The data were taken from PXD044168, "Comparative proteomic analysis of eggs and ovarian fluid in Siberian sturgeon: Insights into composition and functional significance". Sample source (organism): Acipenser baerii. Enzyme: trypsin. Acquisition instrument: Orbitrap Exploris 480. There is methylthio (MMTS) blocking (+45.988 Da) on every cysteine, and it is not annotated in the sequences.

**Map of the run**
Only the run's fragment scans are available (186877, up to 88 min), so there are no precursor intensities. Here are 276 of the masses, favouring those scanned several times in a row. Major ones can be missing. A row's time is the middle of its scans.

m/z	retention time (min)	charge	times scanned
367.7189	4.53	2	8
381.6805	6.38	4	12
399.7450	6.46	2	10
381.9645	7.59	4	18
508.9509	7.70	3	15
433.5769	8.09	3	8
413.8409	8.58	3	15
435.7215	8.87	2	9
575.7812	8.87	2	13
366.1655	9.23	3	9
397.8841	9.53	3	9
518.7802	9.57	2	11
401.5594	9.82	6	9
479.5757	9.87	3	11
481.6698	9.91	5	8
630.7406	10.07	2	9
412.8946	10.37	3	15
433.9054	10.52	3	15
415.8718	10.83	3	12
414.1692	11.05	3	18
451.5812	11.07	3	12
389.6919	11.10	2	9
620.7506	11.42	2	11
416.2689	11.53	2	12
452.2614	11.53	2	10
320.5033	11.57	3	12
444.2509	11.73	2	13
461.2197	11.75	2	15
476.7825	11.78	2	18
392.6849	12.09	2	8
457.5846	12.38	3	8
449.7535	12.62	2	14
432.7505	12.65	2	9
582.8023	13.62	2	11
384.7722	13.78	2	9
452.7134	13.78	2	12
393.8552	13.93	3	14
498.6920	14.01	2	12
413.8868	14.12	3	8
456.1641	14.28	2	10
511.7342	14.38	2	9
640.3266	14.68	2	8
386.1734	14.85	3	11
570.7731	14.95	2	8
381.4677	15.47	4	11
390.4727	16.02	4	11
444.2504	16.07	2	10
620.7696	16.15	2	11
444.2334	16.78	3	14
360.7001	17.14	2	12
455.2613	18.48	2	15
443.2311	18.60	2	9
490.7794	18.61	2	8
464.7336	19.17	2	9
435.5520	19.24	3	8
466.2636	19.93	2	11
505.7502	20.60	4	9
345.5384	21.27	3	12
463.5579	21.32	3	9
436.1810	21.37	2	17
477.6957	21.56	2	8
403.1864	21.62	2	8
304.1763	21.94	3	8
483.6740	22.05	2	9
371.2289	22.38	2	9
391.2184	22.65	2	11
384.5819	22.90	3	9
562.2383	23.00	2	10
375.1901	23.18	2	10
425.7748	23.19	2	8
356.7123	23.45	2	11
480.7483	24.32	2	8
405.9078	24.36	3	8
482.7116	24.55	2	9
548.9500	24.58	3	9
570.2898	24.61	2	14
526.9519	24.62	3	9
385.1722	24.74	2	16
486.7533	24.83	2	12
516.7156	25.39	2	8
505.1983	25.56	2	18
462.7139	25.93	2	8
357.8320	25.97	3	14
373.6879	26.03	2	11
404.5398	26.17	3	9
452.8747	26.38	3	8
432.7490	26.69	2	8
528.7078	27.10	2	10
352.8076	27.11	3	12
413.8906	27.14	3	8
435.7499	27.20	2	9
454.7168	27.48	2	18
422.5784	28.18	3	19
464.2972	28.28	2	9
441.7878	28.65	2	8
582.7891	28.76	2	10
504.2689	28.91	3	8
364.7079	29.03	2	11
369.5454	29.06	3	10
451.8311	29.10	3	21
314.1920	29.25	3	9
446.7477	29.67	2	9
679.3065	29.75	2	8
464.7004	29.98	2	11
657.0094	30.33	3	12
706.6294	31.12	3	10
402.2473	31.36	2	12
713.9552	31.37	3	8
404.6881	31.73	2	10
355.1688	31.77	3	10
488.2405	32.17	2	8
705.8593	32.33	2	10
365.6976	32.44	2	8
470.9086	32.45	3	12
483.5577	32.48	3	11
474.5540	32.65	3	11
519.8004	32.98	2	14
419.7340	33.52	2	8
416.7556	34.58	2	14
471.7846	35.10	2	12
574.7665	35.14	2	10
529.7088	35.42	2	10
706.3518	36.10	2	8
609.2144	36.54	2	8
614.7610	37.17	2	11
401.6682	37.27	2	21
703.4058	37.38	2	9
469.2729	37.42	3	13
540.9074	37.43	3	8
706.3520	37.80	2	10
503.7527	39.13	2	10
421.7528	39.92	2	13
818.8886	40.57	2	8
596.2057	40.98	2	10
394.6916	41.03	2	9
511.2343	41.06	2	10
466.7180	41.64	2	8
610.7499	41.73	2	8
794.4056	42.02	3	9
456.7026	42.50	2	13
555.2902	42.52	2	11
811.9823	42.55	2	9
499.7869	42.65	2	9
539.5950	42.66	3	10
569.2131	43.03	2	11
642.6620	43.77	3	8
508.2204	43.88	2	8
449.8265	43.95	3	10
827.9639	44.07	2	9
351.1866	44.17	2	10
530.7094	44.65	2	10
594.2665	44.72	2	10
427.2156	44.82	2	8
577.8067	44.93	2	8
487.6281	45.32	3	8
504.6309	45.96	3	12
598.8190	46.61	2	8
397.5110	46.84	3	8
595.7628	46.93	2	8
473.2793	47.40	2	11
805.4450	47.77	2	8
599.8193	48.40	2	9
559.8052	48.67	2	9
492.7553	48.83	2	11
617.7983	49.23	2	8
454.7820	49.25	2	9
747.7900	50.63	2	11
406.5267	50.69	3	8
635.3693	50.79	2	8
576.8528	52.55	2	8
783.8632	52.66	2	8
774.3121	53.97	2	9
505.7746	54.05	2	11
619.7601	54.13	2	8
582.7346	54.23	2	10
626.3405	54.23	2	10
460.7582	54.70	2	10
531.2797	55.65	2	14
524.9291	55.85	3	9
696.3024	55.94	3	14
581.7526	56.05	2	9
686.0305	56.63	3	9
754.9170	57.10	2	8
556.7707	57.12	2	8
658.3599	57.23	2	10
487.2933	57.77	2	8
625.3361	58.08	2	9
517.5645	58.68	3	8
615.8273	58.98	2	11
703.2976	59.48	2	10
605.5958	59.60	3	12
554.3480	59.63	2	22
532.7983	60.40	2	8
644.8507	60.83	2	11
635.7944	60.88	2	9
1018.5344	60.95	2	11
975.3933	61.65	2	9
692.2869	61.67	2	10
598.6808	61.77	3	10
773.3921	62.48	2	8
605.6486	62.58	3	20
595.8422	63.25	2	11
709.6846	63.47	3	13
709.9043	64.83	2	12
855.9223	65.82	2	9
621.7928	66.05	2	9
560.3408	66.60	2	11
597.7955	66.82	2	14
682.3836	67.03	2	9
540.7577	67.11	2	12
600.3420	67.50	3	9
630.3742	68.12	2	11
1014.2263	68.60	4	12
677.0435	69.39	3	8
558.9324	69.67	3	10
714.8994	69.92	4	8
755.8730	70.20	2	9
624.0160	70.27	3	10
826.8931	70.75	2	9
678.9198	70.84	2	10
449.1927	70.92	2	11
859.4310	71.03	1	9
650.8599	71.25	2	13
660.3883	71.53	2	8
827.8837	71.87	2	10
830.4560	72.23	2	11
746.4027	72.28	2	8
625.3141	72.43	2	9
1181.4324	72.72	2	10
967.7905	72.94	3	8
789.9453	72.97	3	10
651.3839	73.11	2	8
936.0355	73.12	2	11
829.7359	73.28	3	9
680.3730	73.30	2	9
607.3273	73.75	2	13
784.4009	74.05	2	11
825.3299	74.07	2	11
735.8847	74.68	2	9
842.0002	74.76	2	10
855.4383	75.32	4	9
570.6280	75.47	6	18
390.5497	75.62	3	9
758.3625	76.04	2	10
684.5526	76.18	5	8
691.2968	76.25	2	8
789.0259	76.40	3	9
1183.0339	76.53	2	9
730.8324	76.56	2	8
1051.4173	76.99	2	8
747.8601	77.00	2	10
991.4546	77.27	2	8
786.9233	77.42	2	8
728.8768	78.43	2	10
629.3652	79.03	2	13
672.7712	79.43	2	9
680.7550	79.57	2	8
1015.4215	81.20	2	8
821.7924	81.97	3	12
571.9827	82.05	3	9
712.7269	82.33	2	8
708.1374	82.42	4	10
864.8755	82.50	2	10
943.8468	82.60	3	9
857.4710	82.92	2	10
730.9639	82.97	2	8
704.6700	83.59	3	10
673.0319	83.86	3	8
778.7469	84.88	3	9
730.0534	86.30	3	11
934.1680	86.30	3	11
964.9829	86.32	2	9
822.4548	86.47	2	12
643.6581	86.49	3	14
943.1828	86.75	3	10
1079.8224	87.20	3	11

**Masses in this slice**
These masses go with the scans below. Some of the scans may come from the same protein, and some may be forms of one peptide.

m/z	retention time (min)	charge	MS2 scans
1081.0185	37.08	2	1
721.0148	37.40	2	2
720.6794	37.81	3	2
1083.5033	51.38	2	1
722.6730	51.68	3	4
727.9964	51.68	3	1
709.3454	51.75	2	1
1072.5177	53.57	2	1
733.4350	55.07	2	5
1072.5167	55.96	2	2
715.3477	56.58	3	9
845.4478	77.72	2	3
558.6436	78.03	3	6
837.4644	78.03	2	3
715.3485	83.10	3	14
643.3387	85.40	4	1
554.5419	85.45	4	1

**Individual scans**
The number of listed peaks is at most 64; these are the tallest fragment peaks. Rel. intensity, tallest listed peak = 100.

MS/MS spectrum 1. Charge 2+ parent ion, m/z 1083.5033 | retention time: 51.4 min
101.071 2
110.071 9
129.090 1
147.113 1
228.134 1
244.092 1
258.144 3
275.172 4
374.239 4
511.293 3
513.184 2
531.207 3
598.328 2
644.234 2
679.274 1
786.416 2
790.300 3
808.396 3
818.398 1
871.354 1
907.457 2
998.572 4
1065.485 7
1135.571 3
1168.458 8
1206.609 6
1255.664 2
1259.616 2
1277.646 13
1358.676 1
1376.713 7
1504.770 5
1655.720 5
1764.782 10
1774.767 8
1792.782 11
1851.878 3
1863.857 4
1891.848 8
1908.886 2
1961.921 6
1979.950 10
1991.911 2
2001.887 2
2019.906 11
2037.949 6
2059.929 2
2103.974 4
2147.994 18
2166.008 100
Fragment ions: 147.11 = y1 +K, 275.17 = y2 +Q, 374.24 = y3 +V, 511.29 = y4 +H, 598.33 = y5 +S, 786.42 = y7 +TS, 998.57 = y9 +IV, 1135.57 = y10 +D(+21.98), 1206.61 = y11 +A, 1277.65 = y12 +A, 1376.71 = y13 +V, 1504.77 = y14 +Q, 1851.88 = y17 +DTM, 1979.95 = y18 +Q, 531.21 = b5, 790.30 = b7 +MQ, 1168.46 = b11, 1655.72 = b16, 1792.78 = b17 +H, 1891.85 = b18 +V, 2019.91 = b19 +Q, 258.14 = y2-17, 1961.92 = y18-18, 644.23 = b6-18, 871.35 = b8-18, 1774.77 = b17-18, 2001.89 = b19-18, 1764.78 = a17, 1863.86 = a18, 1991.91 = a19, 2166.01 = prec, 228.13 = QV internal, 244.09 = DQ internal, 101.07 = imm. Q, 110.07 = imm. H
Proposed peptides:
1) ADQDTMQVAADIVTSSHVQK plus a sodium ion in place of a proton (+21.982 Da), site not determined 90%
Protein: Vitellogenin (EOD39_12989, A0A662YPP2, Acipenser ruthenus)

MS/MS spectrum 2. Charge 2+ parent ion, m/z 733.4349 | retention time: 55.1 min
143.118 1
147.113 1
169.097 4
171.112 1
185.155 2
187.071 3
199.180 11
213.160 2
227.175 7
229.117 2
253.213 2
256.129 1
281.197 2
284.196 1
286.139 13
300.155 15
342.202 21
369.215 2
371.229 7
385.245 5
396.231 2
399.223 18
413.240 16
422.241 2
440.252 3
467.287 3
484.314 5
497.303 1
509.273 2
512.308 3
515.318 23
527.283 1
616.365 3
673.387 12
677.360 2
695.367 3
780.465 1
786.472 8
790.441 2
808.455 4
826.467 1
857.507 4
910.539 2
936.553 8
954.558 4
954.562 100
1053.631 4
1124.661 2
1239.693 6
Fragment ions: 147.11 = y1 +K, 515.32 = y5, 616.37 = y6 +T, 673.39 = y7 +G, 786.47 = y8 +I, 857.51 = y9 +A, 954.56 = y10 +P, 1053.63 = y11 +V, 1124.66 = y12 +A, 1239.69 = y13 +D, 227.18 = b2 +IL, 342.20 = b3 +D, 413.24 = b4 +A, 512.31 = b5 +V, 497.30 = y5-18, 936.55 = y10-18, 199.18 = a2, 385.25 = a4, 484.31 = a5, 143.12 = AV-28 internal, 169.10 = PA internal, 171.11 = AV internal, 187.07 = DA internal, 229.12 = LD internal, 256.13 = GTP internal, 286.14 = DAV internal, 300.16 = LDA internal, 369.22 = IGTP internal, 399.22 = LDAV internal, 440.25 = PAIGT internal
Proposed peptides:
1) ILDAVPAIGTPSALK 99%
Protein: Vitellogenin (EOD39_12989, A0A662YPP2, Acipenser ruthenus)

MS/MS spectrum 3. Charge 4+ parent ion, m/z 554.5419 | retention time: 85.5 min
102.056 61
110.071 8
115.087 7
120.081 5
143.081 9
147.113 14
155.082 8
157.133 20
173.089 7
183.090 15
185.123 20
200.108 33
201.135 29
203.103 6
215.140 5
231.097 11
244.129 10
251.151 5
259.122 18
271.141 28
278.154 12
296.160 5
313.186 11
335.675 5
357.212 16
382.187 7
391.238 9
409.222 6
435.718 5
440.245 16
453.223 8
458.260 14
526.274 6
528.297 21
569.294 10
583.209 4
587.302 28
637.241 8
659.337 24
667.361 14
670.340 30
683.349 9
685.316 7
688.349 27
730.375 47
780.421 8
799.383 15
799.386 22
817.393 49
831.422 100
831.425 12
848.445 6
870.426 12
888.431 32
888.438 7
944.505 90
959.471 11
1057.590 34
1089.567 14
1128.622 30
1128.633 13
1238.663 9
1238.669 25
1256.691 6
Fragment ions: 147.11 = y1 +K, 278.15 = y2 +M, 391.24 = y3 +L, 528.30 = y4 +H, 659.34 = y5 +M, 730.38 = y6 +A, 831.42 = y7 +T, 944.51 = y8 +L, 1057.59 = y9 +L, 1128.62 = y10 +A, 1256.69 = y11 +Q, 244.13 = b2 +KD, 357.21 = b3 +I, 458.26 = b4 +T, 587.30 = b5 +E, 688.35 = b6 +T, 817.39 = b7 +E, 888.43 = b8 +A, 959.47 = b9 +A, 1238.67 = y11-18, 440.25 = b4-18, 569.29 = b5-18, 670.34 = b6-18, 335.68 = b6-18^2, 799.38 = b7-18, 870.43 = b8-18, 435.72 = b8-18^2, 115.09 = AA-28 internal, 143.08 = AA internal, 203.10 = TE-28 internal, 215.14 = IT internal, 231.10 = TE internal, 251.15 = HL internal, 271.14 = AAQ internal, 313.19 = QAL internal, 102.06 = imm. E, 110.07 = imm. H
Proposed peptides:
1) KDITETEAAQALLTAMHLMK 99%
Protein: Vitellogenin (EOD39_12989, A0A662YPP2, Acipenser ruthenus)

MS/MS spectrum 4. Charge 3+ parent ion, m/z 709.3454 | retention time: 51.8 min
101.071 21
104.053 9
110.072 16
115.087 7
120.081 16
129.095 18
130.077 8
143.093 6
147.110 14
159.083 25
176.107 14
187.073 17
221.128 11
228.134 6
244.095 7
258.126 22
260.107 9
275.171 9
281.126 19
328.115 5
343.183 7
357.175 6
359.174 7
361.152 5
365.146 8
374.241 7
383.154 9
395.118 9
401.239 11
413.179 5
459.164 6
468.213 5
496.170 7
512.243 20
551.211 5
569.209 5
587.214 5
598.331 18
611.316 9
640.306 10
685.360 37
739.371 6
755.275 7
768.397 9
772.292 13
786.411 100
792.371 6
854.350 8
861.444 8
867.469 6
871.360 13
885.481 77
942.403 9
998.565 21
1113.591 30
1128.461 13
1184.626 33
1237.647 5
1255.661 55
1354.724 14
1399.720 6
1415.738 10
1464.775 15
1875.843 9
Relative to scan 1, the neutral mass is about 39.98 Da lighter. Recurring here: that scan's y1, y2, y3, y5, y7 and y9. Moved by the same mass: scan 1's b11 to 1128.46.
Fragment ions: 147.11 = y1 +K, 275.17 = y2 +Q, 374.24 = y3 +V, 598.33 = y5 +SH, 685.36 = y6 +S, 343.18 = y6^2, 786.41 = y7 +T, 885.48 = y8 +V, 998.57 = y9 +I, 1113.59 = y10 +D, 1184.63 = y11 +A, 1255.66 = y12 +A, 1354.72 = y13 +V, 187.07 = b2 +AD, 772.29 = b7, 871.36 = b8 +V, 942.40 = b9 +A, 1128.46 = b11 +AD, 768.40 = y7-18, 867.47 = y8-18, 1237.65 = y12-18, 1464.78 = y14-18, 395.12 = b4-17, 496.17 = b5-17, 755.28 = b7-17, 228.13 = QV internal, 244.10 = DQ internal, 260.11 = MQ internal, 357.18 = VAAD internal, 359.17 = MQV internal, 361.15 = TMQ internal, 401.24 = IVTS internal, 413.18 = TSSH internal, 101.07 = imm. Q, 104.05 = imm. M, 110.07 = imm. H
Proposed peptides:
1) ADQD(-18.01)TMQVAADIVTSSHVQK 60%
2) ADQDT(-18.01)MQVAADIVTSSHVQK 20%
3) something else 20%
Protein: Vitellogenin (EOD39_12989, A0A662YPP2, Acipenser ruthenus)

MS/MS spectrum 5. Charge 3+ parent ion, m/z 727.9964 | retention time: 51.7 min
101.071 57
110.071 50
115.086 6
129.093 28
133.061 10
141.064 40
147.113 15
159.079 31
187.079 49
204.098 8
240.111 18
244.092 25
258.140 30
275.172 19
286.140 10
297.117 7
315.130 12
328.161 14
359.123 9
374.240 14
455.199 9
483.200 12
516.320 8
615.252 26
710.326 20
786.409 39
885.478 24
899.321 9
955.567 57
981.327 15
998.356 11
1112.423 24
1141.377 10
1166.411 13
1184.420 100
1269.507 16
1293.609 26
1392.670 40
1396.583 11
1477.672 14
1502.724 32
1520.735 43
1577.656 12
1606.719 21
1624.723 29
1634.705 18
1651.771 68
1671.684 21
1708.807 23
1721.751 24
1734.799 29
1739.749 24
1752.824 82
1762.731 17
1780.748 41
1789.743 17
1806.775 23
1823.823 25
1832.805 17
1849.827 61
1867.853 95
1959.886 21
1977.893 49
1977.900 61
Compared with scan 1, the neutral mass is about 15.98 Da heavier. Recurring here: scan 1's y1, y2, y3 and y7. Moved by the same mass: that scan's b11 to 1184.42, b16 to 1671.68, y12 to 1293.61, y13 to 1392.67, y14 to 1520.74.
Fragment ions: 147.11 = y1 +K, 275.17 = y2 +Q, 374.24 = y3 +V, 786.41 = y7, 885.48 = y8 +V, 1293.61 = y12, 1392.67 = y13 +V, 1520.74 = y14 +Q, 1651.77 = y15 +M, 1752.82 = y16 +T, 1867.85 = y17 +D, 315.13 = b3 +ADQ, 1184.42 = b11, 1396.58 = b13 +IV, 1671.68 = b16 +TSS, 1502.72 = y14-18, 1734.80 = y16-18, 1849.83 = y17-18, 1977.90 = y18-18, 297.12 = b3-18, 1166.41 = b11-18, 159.08 = a2, 244.09 = DQ internal, 101.07 = imm. Q, 110.07 = imm. H
Proposed peptides:
1) ADQDTMQVAADIVTSSHVQK + a calcium ion in place of two protons (+37.947 Da) (site open) 90%
Protein: Vitellogenin (EOD39_12989, A0A662YPP2, Acipenser ruthenus)

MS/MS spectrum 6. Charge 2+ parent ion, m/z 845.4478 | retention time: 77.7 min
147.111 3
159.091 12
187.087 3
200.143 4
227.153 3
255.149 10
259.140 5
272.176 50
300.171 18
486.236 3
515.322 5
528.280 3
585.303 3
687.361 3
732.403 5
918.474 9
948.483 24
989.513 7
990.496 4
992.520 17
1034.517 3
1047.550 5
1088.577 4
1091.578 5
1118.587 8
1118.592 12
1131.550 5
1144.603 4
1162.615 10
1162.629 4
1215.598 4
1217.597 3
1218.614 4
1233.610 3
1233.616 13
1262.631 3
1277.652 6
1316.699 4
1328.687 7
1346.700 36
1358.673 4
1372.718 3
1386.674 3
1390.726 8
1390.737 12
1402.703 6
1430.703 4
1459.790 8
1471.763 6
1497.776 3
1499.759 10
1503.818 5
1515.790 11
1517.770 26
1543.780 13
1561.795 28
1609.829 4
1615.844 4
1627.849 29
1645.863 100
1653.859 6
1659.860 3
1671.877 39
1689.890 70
Fragment ions: no ion series assigned
Proposed peptides: unidentified

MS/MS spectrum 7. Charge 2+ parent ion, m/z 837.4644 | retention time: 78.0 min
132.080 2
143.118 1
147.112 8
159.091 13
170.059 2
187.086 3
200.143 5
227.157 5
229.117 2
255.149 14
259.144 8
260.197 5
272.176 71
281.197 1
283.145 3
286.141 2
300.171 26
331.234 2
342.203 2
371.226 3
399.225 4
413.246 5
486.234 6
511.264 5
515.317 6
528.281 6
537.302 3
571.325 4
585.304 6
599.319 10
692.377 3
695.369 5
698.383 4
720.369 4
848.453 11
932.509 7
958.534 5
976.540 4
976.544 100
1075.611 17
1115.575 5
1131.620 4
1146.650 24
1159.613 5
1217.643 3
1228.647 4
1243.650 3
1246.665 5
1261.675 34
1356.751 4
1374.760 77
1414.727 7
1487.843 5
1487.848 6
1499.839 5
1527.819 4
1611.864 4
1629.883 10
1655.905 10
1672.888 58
Fragment ions: no ion series assigned
Proposed peptides: unidentified

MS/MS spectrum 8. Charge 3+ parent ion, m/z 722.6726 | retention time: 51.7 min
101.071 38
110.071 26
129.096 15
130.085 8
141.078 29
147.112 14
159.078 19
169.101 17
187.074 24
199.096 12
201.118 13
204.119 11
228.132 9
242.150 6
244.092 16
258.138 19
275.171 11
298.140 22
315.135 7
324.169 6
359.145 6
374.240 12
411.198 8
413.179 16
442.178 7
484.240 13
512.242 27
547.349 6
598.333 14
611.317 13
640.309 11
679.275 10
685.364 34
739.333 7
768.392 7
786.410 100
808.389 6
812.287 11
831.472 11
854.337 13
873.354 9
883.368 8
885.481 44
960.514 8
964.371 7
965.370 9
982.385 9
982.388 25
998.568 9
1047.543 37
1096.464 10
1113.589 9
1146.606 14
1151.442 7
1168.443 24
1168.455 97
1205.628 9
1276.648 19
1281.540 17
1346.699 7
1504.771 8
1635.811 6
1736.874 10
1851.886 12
Same neutral mass and time as scan 1, whose b11, y2, y3, y5, y7, y9, y14 and y17 recur. So it is probably the same peptide, although on its own this scan gives no match.
Fragment ions: no ion series assigned
Proposed peptides: unidentified

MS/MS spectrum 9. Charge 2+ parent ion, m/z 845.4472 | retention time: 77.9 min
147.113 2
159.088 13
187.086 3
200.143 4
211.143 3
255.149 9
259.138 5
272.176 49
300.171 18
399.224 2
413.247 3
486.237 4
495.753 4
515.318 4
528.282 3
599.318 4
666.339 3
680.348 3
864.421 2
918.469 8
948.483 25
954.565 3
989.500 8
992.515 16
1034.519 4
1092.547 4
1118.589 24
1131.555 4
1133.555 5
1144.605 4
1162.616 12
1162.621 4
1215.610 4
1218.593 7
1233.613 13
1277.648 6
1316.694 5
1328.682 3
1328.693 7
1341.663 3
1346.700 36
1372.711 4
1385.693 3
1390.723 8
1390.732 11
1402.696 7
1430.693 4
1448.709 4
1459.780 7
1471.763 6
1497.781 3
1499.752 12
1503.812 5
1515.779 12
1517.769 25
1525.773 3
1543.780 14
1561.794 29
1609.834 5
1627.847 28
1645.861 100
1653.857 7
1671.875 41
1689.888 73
Fragment ions: no ion series assigned
Proposed peptides: unassigned

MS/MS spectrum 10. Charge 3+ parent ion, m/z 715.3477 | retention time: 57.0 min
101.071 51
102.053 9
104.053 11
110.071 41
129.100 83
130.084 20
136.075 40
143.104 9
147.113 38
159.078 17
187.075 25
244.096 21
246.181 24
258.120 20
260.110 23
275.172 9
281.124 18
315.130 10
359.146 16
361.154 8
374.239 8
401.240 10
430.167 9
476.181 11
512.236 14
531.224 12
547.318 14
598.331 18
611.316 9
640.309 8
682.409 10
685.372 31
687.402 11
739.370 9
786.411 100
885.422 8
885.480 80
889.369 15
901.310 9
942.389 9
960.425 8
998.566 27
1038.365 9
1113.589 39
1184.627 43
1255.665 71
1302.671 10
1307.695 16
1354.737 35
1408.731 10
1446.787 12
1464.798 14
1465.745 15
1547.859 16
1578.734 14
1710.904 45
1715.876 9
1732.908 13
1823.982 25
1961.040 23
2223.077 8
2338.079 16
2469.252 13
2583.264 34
Relative to scan 1, the neutral mass is about 21.97 Da lighter. Shared peaks include that scan's y1, y2, y3, y5, y7 and y9. Moved by the same mass: that scan's y10 to 1113.59, y11 to 1184.63, y12 to 1255.67, y13 to 1354.74.
Fragment ions: 147.11 = y1 +K, 275.17 = y2 +Q, 374.24 = y3 +V, 598.33 = y5 +SH, 685.37 = y6 +S, 786.41 = y7 +T, 885.48 = y8 +V, 998.57 = y9 +I, 1113.59 = y10 +D, 1184.63 = y11 +A, 1255.67 = y12 +A, 1354.74 = y13 +V, 187.08 = b2 +AD, 315.13 = b3 +Q, 889.37 = b8, 130.08 = y1-17, 1464.80 = y14-18, 942.39 = b9-18, 159.08 = a2, 361.15 = TMQ internal, 401.24 = IVTS internal, 476.18 = QDTM internal, 101.07 = imm. Q, 104.05 = imm. M, 110.07 = imm. H
Proposed peptides:
1) ADQDTMQVAADIVTSSHVQK 99%
Protein: Vitellogenin (EOD39_12989, A0A662YPP2, Acipenser ruthenus)
Likely also present: CKDDEYTHLYTLIVRPDNTYEVK (4+), giving 246.18 = y2, 901.31 = b7, 1038.37 = b8, 1710.90 = y14, 1823.98 = y15, 1961.04 = y16

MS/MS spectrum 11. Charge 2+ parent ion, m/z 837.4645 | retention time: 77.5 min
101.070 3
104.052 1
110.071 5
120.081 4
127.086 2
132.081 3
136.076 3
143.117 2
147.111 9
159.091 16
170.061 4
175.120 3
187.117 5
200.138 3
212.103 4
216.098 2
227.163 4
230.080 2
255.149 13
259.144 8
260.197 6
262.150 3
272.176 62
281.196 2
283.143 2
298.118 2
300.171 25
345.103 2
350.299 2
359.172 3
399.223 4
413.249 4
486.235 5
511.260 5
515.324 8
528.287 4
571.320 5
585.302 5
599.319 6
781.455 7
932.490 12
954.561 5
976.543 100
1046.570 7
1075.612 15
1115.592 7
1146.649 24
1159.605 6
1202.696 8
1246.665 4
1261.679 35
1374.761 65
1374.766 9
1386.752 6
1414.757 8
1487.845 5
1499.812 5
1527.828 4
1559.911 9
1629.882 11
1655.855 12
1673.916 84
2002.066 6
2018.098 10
Fragment ions: no ion series assigned
Proposed peptides: no reliable match

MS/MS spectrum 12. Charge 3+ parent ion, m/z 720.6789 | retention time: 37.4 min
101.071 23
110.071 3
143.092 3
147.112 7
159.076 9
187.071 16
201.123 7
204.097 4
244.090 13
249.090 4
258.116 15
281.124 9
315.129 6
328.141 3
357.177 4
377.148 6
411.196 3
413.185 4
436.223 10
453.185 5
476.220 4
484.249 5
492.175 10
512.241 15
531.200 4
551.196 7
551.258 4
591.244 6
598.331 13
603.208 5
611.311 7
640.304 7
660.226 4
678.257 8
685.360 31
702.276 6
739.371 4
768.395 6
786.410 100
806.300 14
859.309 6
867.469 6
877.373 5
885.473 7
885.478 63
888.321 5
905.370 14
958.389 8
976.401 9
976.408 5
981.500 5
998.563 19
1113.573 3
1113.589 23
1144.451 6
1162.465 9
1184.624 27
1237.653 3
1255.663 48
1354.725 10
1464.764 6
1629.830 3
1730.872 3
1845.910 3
Compared with scan 10, the neutral mass is about 15.99 Da heavier. The peaks in common include that scan's y6, y7, y8, y9, y10, y11, y12 and y13. Moved by the same mass: that scan's b8 to 905.37.
Fragment ions: 147.11 = y1 +K, 598.33 = y5, 685.36 = y6 +S, 786.41 = y7 +T, 885.48 = y8 +V, 998.56 = y9 +I, 1113.59 = y10 +D, 1184.62 = y11 +A, 1255.66 = y12 +A, 1354.73 = y13 +V, 1629.83 = y15 +M(+15.99)Q, 1730.87 = y16 +T, 1845.91 = y17 +D, 187.07 = b2 +AD, 315.13 = b3 +Q, 531.20 = b5 +DT, 806.30 = b7 +M(+15.99)Q, 905.37 = b8 +V, 976.40 = b9 +A, 1162.47 = b11 +AD, 768.40 = y7-18, 867.47 = y8-18, 1237.65 = y12-18, 660.23 = b6-18, 958.39 = b9-18, 1144.45 = b11-18, 159.08 = a2, 877.37 = a8, 201.12 = VT internal, 249.09 = TM(+15.99) internal, 357.18 = VAAD internal, 377.15 = TM(+15.99)Q internal, 411.20 = SSHV internal, 476.22 = TM(+15.99)QV internal, 492.18 = QDTM(+15.99) internal, 101.07 = imm. Q, 110.07 = imm. H
Proposed peptides:
1) ADQDTM(+15.99)QVAADIVTSSHVQK 99%
Protein: Vitellogenin (EOD39_12989, A0A662YPP2, Acipenser ruthenus)

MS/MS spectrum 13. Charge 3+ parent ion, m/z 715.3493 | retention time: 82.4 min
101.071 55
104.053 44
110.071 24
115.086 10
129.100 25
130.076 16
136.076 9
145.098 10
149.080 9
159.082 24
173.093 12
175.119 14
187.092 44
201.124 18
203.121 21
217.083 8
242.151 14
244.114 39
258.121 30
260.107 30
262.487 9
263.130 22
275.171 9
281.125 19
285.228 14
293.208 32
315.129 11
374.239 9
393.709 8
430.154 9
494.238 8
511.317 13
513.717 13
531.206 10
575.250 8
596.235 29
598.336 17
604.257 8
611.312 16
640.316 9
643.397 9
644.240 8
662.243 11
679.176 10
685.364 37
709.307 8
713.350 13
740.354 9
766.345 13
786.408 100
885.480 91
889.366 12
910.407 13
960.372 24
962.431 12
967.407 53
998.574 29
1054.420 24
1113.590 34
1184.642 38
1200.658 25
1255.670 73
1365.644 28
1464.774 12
The same precursor as scan 10, but 25 min later. Shared peaks include that scan's y5, y6, y7, y8, y9, y10, y11 and y12.
Fragment ions: 275.17 = y2 +QK, 374.24 = y3 +V, 598.34 = y5 +SH, 685.36 = y6 +S, 786.41 = y7 +T, 393.71 = y7^2, 885.48 = y8 +V, 998.57 = y9 +I, 1113.59 = y10 +D, 1184.64 = y11 +A, 1255.67 = y12 +A, 315.13 = b3 +ADQ, 430.15 = b4 +D, 531.21 = b5 +T, 662.24 = b6 +M, 889.37 = b8 +QV, 1464.77 = y14-18, 644.24 = b6-18, 201.12 = VT internal, 217.08 = DT internal, 242.15 = VAA internal, 260.11 = MQ internal, 101.07 = imm. Q, 104.05 = imm. M, 110.07 = imm. H
Proposed peptides:
1) ADQDTMQVAADIVTSSHVQK 99%
Protein: Vitellogenin (EOD39_12989, A0A662YPP2, Acipenser ruthenus)

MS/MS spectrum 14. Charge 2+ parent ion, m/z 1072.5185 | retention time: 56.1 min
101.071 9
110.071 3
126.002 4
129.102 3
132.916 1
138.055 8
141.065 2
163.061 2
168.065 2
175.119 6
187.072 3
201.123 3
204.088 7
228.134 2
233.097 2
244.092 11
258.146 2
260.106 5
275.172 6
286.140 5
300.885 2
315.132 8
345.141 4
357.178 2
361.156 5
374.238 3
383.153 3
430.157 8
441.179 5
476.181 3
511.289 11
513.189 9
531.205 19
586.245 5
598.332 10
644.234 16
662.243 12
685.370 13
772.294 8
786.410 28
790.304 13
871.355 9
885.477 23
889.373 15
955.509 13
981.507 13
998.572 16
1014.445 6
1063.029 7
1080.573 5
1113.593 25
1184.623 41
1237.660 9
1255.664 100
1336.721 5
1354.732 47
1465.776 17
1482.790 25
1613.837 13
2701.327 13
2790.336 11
The same neutral mass as scan 10, in a different charge state. Recurring here: that scan's y6, y7, y8, y9, y10, y11, y12 and y13.
Fragment ions: 275.17 = y2 +QK, 374.24 = y3 +V, 598.33 = y5 +SH, 685.37 = y6 +S, 786.41 = y7 +T, 885.48 = y8 +V, 998.57 = y9 +I, 1113.59 = y10 +D, 1184.62 = y11 +A, 1255.66 = y12 +A, 1354.73 = y13 +V, 1482.79 = y14 +Q, 1613.84 = y15 +M, 187.07 = b2 +AD, 315.13 = b3 +Q, 430.16 = b4 +D, 531.21 = b5 +T, 662.24 = b6 +M, 790.30 = b7 +Q, 889.37 = b8 +V, 129.10 = y1-18, 258.15 = y2-17, 1237.66 = y12-18, 1336.72 = y13-18, 1465.78 = y14-17, 513.19 = b5-18, 644.23 = b6-18, 772.29 = b7-18, 871.36 = b8-18, 201.12 = VT internal, 228.13 = QV internal, 233.10 = TM internal, 244.09 = DQ internal, 260.11 = MQ internal, 345.14 = QDT internal, 357.18 = VAAD internal, 361.16 = TMQ internal, 476.18 = QDTM internal, 101.07 = imm. Q, 110.07 = imm. H
Proposed peptides:
1) ADQDTMQVAADIVTSSHVQK 99%
Protein: Vitellogenin (EOD39_12989, A0A662YPP2, Acipenser ruthenus)

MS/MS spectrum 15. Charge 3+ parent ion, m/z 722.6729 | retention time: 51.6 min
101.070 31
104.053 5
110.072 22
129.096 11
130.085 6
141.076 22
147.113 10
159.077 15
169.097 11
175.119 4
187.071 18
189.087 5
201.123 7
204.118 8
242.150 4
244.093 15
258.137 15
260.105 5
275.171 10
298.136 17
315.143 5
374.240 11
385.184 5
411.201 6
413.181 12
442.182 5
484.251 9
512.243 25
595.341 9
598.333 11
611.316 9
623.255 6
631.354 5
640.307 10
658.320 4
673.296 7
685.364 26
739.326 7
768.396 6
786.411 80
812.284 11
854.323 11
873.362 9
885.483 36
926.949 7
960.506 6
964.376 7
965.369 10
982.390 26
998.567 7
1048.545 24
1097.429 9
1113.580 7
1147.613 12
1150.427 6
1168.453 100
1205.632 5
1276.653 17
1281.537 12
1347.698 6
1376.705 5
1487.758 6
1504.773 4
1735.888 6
The same neutral mass as scan 1, at another charge and at about the same time. A modification may sit on another residue here, which would move the fragments between the two sites. Shared peaks include scan 1's b11, y1, y2, y3, y5, y7 and y9.
Fragment ions: 147.11 = y1 +K, 275.17 = y2 +Q, 374.24 = y3 +V, 598.33 = y5 +SH, 685.36 = y6 +S, 786.41 = y7 +T, 885.48 = y8 +V, 998.57 = y9 +I, 1113.58 = y10 +D, 187.07 = b2 +AD, 812.28 = b7, 982.39 = b9 +VA, 1168.45 = b11 +AD, 1281.54 = b12 +I, 130.09 = y1-17, 768.40 = y7-18, 964.38 = b9-18, 965.37 = b9-17, 159.08 = a2, 189.09 = TS internal, 201.12 = VT internal, 242.15 = VAA internal, 244.09 = DQ internal, 260.11 = MQ internal, 411.20 = SSHV internal, 413.18 = TSSH internal, 101.07 = imm. Q, 104.05 = imm. M, 110.07 = imm. H
Proposed peptides:
1) ADQDTMQVAADIVTSSHVQK with a sodium ion in place of a proton (+21.982 Da); the site is not settled 90%
Protein: Vitellogenin (EOD39_12989, A0A662YPP2, Acipenser ruthenus)

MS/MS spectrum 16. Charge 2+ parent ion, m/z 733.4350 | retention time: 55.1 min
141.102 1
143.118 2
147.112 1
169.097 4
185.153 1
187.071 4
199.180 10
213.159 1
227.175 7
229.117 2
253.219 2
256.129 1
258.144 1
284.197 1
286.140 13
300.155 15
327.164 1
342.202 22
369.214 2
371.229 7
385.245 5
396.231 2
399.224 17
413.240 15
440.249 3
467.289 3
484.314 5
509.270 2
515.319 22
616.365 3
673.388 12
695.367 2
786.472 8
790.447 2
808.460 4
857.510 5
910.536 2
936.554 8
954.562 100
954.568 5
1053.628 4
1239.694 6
Same precursor as scan 2 and at about the same time. The peaks in common include scan 2's y5, y6, y7, y8, y9, y10, y11 and y13.
Fragment ions: 147.11 = y1 +K, 515.32 = y5, 616.37 = y6 +T, 673.39 = y7 +G, 786.47 = y8 +I, 857.51 = y9 +A, 954.56 = y10 +P, 1053.63 = y11 +V, 1239.69 = y13 +DA, 227.18 = b2 +IL, 342.20 = b3 +D, 413.24 = b4 +A, 936.55 = y10-18, 199.18 = a2, 385.25 = a4, 141.10 = PA-28 internal, 169.10 = PA internal, 187.07 = DA internal, 229.12 = LD internal, 256.13 = GTP internal, 286.14 = DAV internal, 300.16 = LDA internal, 369.21 = IGTP internal, 399.22 = LDAV internal, 440.25 = PAIGT internal
Proposed peptides:
1) ILDAVPAIGTPSALK 99%
Protein: Vitellogenin (EOD39_12989, A0A662YPP2, Acipenser ruthenus)

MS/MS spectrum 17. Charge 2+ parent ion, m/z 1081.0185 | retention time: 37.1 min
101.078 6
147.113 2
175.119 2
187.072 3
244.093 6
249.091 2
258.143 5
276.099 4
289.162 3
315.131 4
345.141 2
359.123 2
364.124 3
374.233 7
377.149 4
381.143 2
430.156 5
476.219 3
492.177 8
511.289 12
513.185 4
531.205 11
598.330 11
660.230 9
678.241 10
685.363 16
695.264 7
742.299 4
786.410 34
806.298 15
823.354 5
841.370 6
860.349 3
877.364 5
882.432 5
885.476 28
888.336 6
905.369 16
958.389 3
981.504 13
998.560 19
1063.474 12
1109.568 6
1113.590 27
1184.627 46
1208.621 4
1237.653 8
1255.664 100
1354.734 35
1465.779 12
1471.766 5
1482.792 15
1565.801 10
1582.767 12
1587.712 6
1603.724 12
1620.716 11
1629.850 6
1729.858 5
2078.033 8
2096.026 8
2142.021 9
Fragment ions: 147.11 = y1 +K, 598.33 = y5, 685.36 = y6 +S, 786.41 = y7 +T, 885.48 = y8 +V, 998.56 = y9 +I, 1113.59 = y10 +D, 1184.63 = y11 +A, 1255.66 = y12 +A, 1354.73 = y13 +V, 1482.79 = y14 +Q, 187.07 = b2 +AD, 315.13 = b3 +Q, 430.16 = b4 +D, 531.21 = b5 +T, 678.24 = b6 +M(+15.99), 806.30 = b7 +Q, 905.37 = b8 +V, 258.14 = y2-17, 1237.65 = y12-18, 660.23 = b6-18, 742.30 = b7-64, 841.37 = b8-64, 888.34 = b8-17, 958.39 = b9-18, 244.09 = DQ internal, 249.09 = TM(+15.99) internal, 276.10 = M(+15.99)Q internal, 345.14 = QDT internal, 377.15 = TM(+15.99)Q internal, 476.22 = TM(+15.99)QV internal, 492.18 = QDTM(+15.99) internal
Proposed peptides:
1) ADQDTM(+15.99)QVAADIVTSSHVQK picked at isotope +1 99%
Protein: Vitellogenin (EOD39_12989, A0A662YPP2, Acipenser ruthenus)

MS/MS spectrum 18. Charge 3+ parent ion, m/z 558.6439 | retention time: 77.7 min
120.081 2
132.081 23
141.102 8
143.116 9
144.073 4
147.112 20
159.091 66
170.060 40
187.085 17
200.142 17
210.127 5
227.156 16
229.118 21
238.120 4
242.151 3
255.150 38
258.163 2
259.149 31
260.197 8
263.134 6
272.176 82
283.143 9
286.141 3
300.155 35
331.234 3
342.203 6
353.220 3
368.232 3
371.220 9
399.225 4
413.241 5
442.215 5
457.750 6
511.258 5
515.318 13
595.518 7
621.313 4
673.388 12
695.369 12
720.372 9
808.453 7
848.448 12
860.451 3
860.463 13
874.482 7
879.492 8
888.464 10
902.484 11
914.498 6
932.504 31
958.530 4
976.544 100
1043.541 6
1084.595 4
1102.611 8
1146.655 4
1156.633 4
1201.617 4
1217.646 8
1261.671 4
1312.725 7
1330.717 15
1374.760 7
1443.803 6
Fragment ions: no ion series assigned
Proposed peptides: no peptide assigned

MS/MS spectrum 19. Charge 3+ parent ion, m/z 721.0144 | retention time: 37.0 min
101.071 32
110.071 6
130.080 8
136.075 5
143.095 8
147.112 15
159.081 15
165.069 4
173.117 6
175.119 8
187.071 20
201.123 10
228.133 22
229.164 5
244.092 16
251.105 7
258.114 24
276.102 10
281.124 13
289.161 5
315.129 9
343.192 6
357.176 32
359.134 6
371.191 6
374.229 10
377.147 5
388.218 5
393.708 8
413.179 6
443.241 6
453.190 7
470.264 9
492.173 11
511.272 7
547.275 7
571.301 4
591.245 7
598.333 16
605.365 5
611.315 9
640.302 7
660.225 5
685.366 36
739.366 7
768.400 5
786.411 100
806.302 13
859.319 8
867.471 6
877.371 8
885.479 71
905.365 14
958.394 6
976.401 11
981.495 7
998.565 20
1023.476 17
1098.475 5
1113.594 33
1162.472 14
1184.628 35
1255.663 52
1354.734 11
Fragment ions: 147.11 = y1 +K, 598.33 = y5, 685.37 = y6 +S, 786.41 = y7 +T, 393.71 = y7^2, 885.48 = y8 +V, 443.24 = y8^2, 998.57 = y9 +I, 1113.59 = y10 +D, 1184.63 = y11 +A, 1255.66 = y12 +A, 1354.73 = y13 +V, 187.07 = b2 +AD, 315.13 = b3 +Q, 806.30 = b7, 905.37 = b8 +V, 976.40 = b9 +A, 1162.47 = b11 +AD, 768.40 = y7-18, 867.47 = y8-18, 660.23 = b6-18, 958.39 = b9-18, 1098.48 = b11-64, 877.37 = a8, 201.12 = VT internal, 228.13 = QV internal, 244.09 = DQ internal, 276.10 = M(+15.99)Q internal, 357.18 = VAAD internal, 371.19 = AADI internal, 377.15 = TM(+15.99)Q internal, 413.18 = TSSH internal, 492.17 = QDTM(+15.99) internal, 101.07 = imm. Q, 110.07 = imm. H
Proposed peptides:
1) ADQDTM(+15.99)QVAADIVTSSHVQK picked at isotope +1 99%
Protein: Vitellogenin (EOD39_12989, A0A662YPP2, Acipenser ruthenus)

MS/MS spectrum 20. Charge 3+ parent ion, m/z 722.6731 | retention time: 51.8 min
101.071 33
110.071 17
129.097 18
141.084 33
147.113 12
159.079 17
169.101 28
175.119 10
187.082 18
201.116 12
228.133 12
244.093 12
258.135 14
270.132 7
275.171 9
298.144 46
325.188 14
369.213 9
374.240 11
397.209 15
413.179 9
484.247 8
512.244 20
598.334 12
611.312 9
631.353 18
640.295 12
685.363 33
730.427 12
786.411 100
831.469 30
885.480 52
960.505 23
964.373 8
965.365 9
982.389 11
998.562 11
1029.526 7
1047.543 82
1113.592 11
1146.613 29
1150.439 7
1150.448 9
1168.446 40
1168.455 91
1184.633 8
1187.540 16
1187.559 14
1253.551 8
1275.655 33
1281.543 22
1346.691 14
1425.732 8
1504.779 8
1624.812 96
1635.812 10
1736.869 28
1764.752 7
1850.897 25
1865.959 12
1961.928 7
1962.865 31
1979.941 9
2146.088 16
Same neutral mass and time as scan 15, whose y2, y3, y5, y6, y7, y8, y9 and y10 recur. So it is probably the same peptide, though this scan can't settle it alone.
Fragment ions: no ion series assigned
Proposed peptides: none found

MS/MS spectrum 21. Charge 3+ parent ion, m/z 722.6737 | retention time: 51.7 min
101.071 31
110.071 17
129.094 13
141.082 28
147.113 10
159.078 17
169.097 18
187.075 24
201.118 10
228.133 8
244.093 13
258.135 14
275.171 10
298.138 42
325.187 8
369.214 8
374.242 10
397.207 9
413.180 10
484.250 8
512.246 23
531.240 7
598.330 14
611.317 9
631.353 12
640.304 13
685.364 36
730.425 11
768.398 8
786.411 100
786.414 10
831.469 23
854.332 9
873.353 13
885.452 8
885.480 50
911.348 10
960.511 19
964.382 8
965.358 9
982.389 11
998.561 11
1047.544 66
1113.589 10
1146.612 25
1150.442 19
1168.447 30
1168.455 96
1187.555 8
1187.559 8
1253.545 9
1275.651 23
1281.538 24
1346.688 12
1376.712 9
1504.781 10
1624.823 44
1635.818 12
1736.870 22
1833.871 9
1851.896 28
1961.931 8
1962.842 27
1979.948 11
The same neutral mass and time as scan 1, whose y3, y5, y7, y9, y13, y14, y17 and y18 are here too. So it is probably the same peptide, though this scan can't settle it alone.
Fragment ions: no ion series assigned
Proposed peptides: not identified

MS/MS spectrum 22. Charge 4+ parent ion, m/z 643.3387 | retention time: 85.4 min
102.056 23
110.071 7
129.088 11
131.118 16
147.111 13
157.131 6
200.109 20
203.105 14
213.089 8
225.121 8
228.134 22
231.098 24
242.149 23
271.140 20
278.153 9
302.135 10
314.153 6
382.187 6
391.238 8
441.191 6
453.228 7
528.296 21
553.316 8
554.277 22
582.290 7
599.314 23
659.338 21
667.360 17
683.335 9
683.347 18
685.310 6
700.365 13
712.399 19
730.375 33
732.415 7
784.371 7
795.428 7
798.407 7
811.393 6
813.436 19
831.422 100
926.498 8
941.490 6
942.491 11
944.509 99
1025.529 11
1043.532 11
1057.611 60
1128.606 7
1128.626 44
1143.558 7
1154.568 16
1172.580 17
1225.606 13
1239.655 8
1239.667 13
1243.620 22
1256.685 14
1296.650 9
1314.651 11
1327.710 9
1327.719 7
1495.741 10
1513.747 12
Compared with scan 3, this peptide measures about 355.19 Da heavier. Shared peaks include scan 3's y3, y4, y5, y6, y7, y8, y10 and y11. Moved by the same mass: scan 3's b2 to 599.31 (b5 here), b3 to 712.40 (b6 here), b5 to 942.49 (b8 here), b6 to 1043.53 (b9 here), b7 to 1172.58 (b10 here).
Fragment ions: 147.11 = y1 +K, 278.15 = y2 +M, 391.24 = y3 +L, 528.30 = y4 +H, 659.34 = y5 +M, 730.38 = y6 +A, 831.42 = y7 +T, 944.51 = y8 +L, 1128.63 = y10 +AL, 1256.69 = y11 +Q, 1327.72 = y12 +A, 242.15 = b2 +IQ, 599.31 = b5 +NKD, 712.40 = b6 +I, 942.49 = b8 +TE, 1043.53 = b9 +T, 1172.58 = b10 +E, 1243.62 = b11 +A, 1314.65 = b12 +A, 1513.75 = b14 +QA, 926.50 = y8-18, 1239.66 = y11-17, 225.12 = b2-17, 582.29 = b5-17, 795.43 = b7-18, 1025.53 = b9-18, 1154.57 = b10-18, 1225.61 = b11-18, 1296.65 = b12-18, 1495.74 = b14-18, 203.11 = TE-28 internal, 213.09 = TE-18 internal, 231.10 = TE internal, 271.14 = AAQ internal, 302.14 = TEA internal, 441.19 = TAMH internal, 453.23 = AMHL internal, 102.06 = imm. E, 110.07 = imm. H
Proposed peptides:
1) IQNKDITETEAAQALLTAMHLMK 99%
Protein: Vitellogenin (EOD39_12989, A0A662YPP2, Acipenser ruthenus)

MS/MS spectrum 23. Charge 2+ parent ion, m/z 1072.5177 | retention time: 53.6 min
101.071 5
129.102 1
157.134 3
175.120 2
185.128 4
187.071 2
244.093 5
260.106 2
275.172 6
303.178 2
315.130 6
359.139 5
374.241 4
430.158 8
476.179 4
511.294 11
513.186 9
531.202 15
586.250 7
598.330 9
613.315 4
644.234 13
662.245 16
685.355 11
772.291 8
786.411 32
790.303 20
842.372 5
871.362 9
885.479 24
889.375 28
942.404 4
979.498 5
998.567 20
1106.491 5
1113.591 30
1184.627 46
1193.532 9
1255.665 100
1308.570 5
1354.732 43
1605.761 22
The same neutral mass as scan 10, at another charge, but 3 min earlier. Recurring here: that scan's y5, y7, y8, y9, y10, y11, y12 and y13.
Fragment ions: 275.17 = y2 +QK, 374.24 = y3 +V, 511.29 = y4 +H, 598.33 = y5 +S, 786.41 = y7 +TS, 885.48 = y8 +V, 998.57 = y9 +I, 1113.59 = y10 +D, 1184.63 = y11 +A, 1255.67 = y12 +A, 1354.73 = y13 +V, 187.07 = b2 +AD, 315.13 = b3 +Q, 430.16 = b4 +D, 531.20 = b5 +T, 662.25 = b6 +M, 790.30 = b7 +Q, 889.38 = b8 +V, 129.10 = y1-18, 644.23 = b6-18, 772.29 = b7-18, 871.36 = b8-18, 942.40 = b9-18, 244.09 = DQ internal, 260.11 = MQ internal, 476.18 = QDTM internal, 101.07 = imm. Q
Proposed peptides:
1) ADQDTMQVAADIVTSSHVQK 99%
Protein: Vitellogenin (EOD39_12989, A0A662YPP2, Acipenser ruthenus)

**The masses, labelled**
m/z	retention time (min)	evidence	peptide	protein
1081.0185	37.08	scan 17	ADQDTM(+15.99)QVAADIVTSSHVQK picked at isotope +1	Vitellogenin (A0A662YPP2)
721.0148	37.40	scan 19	ADQDTM(+15.99)QVAADIVTSSHVQK picked at isotope +1	Vitellogenin (A0A662YPP2)
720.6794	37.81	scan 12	ADQDTM(+15.99)QVAADIVTSSHVQK	Vitellogenin (A0A662YPP2)
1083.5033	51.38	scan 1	ADQDTMQVAADIVTSSHVQK, carrying a sodium ion in place of a proton (+21.982 Da) at an undetermined site	Vitellogenin (A0A662YPP2)
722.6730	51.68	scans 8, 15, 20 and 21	ADQDTMQVAADIVTSSHVQK and a sodium ion in place of a proton (+21.982 Da), position not fixed by the fragments	Vitellogenin (A0A662YPP2)
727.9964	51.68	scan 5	ADQDTMQVAADIVTSSHVQK with a calcium ion in place of two protons (+37.947 Da) (unlocalised)	Vitellogenin (A0A662YPP2)
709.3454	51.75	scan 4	ADQD(-18.01)TMQVAADIVTSSHVQK (site uncertain)	Vitellogenin (A0A662YPP2)
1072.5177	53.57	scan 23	ADQDTMQVAADIVTSSHVQK	Vitellogenin (A0A662YPP2)
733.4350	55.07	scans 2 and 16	ILDAVPAIGTPSALK	Vitellogenin (A0A662YPP2)
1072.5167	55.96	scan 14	ADQDTMQVAADIVTSSHVQK	Vitellogenin (A0A662YPP2)
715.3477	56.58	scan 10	ADQDTMQVAADIVTSSHVQK	Vitellogenin (A0A662YPP2)
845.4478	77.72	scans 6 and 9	unlabelled	-
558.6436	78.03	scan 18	unlabelled	-
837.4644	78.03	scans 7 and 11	unlabelled	-
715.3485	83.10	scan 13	ADQDTMQVAADIVTSSHVQK	Vitellogenin (A0A662YPP2)
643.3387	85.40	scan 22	IQNKDITETEAAQALLTAMHLMK	Vitellogenin (A0A662YPP2)
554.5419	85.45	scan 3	KDITETEAAQALLTAMHLMK	Vitellogenin (A0A662YPP2)

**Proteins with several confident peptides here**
- Scans 1, 2, 3, 4, 5, 10, 12, 13, 14, 15, 16, 17, 19, 22 and 23: 4 peptides of Vitellogenin (EOD39_12989, A0A662YPP2, Acipenser ruthenus). These scans cover residues 361-375 and 381-423 of its 1635 residues.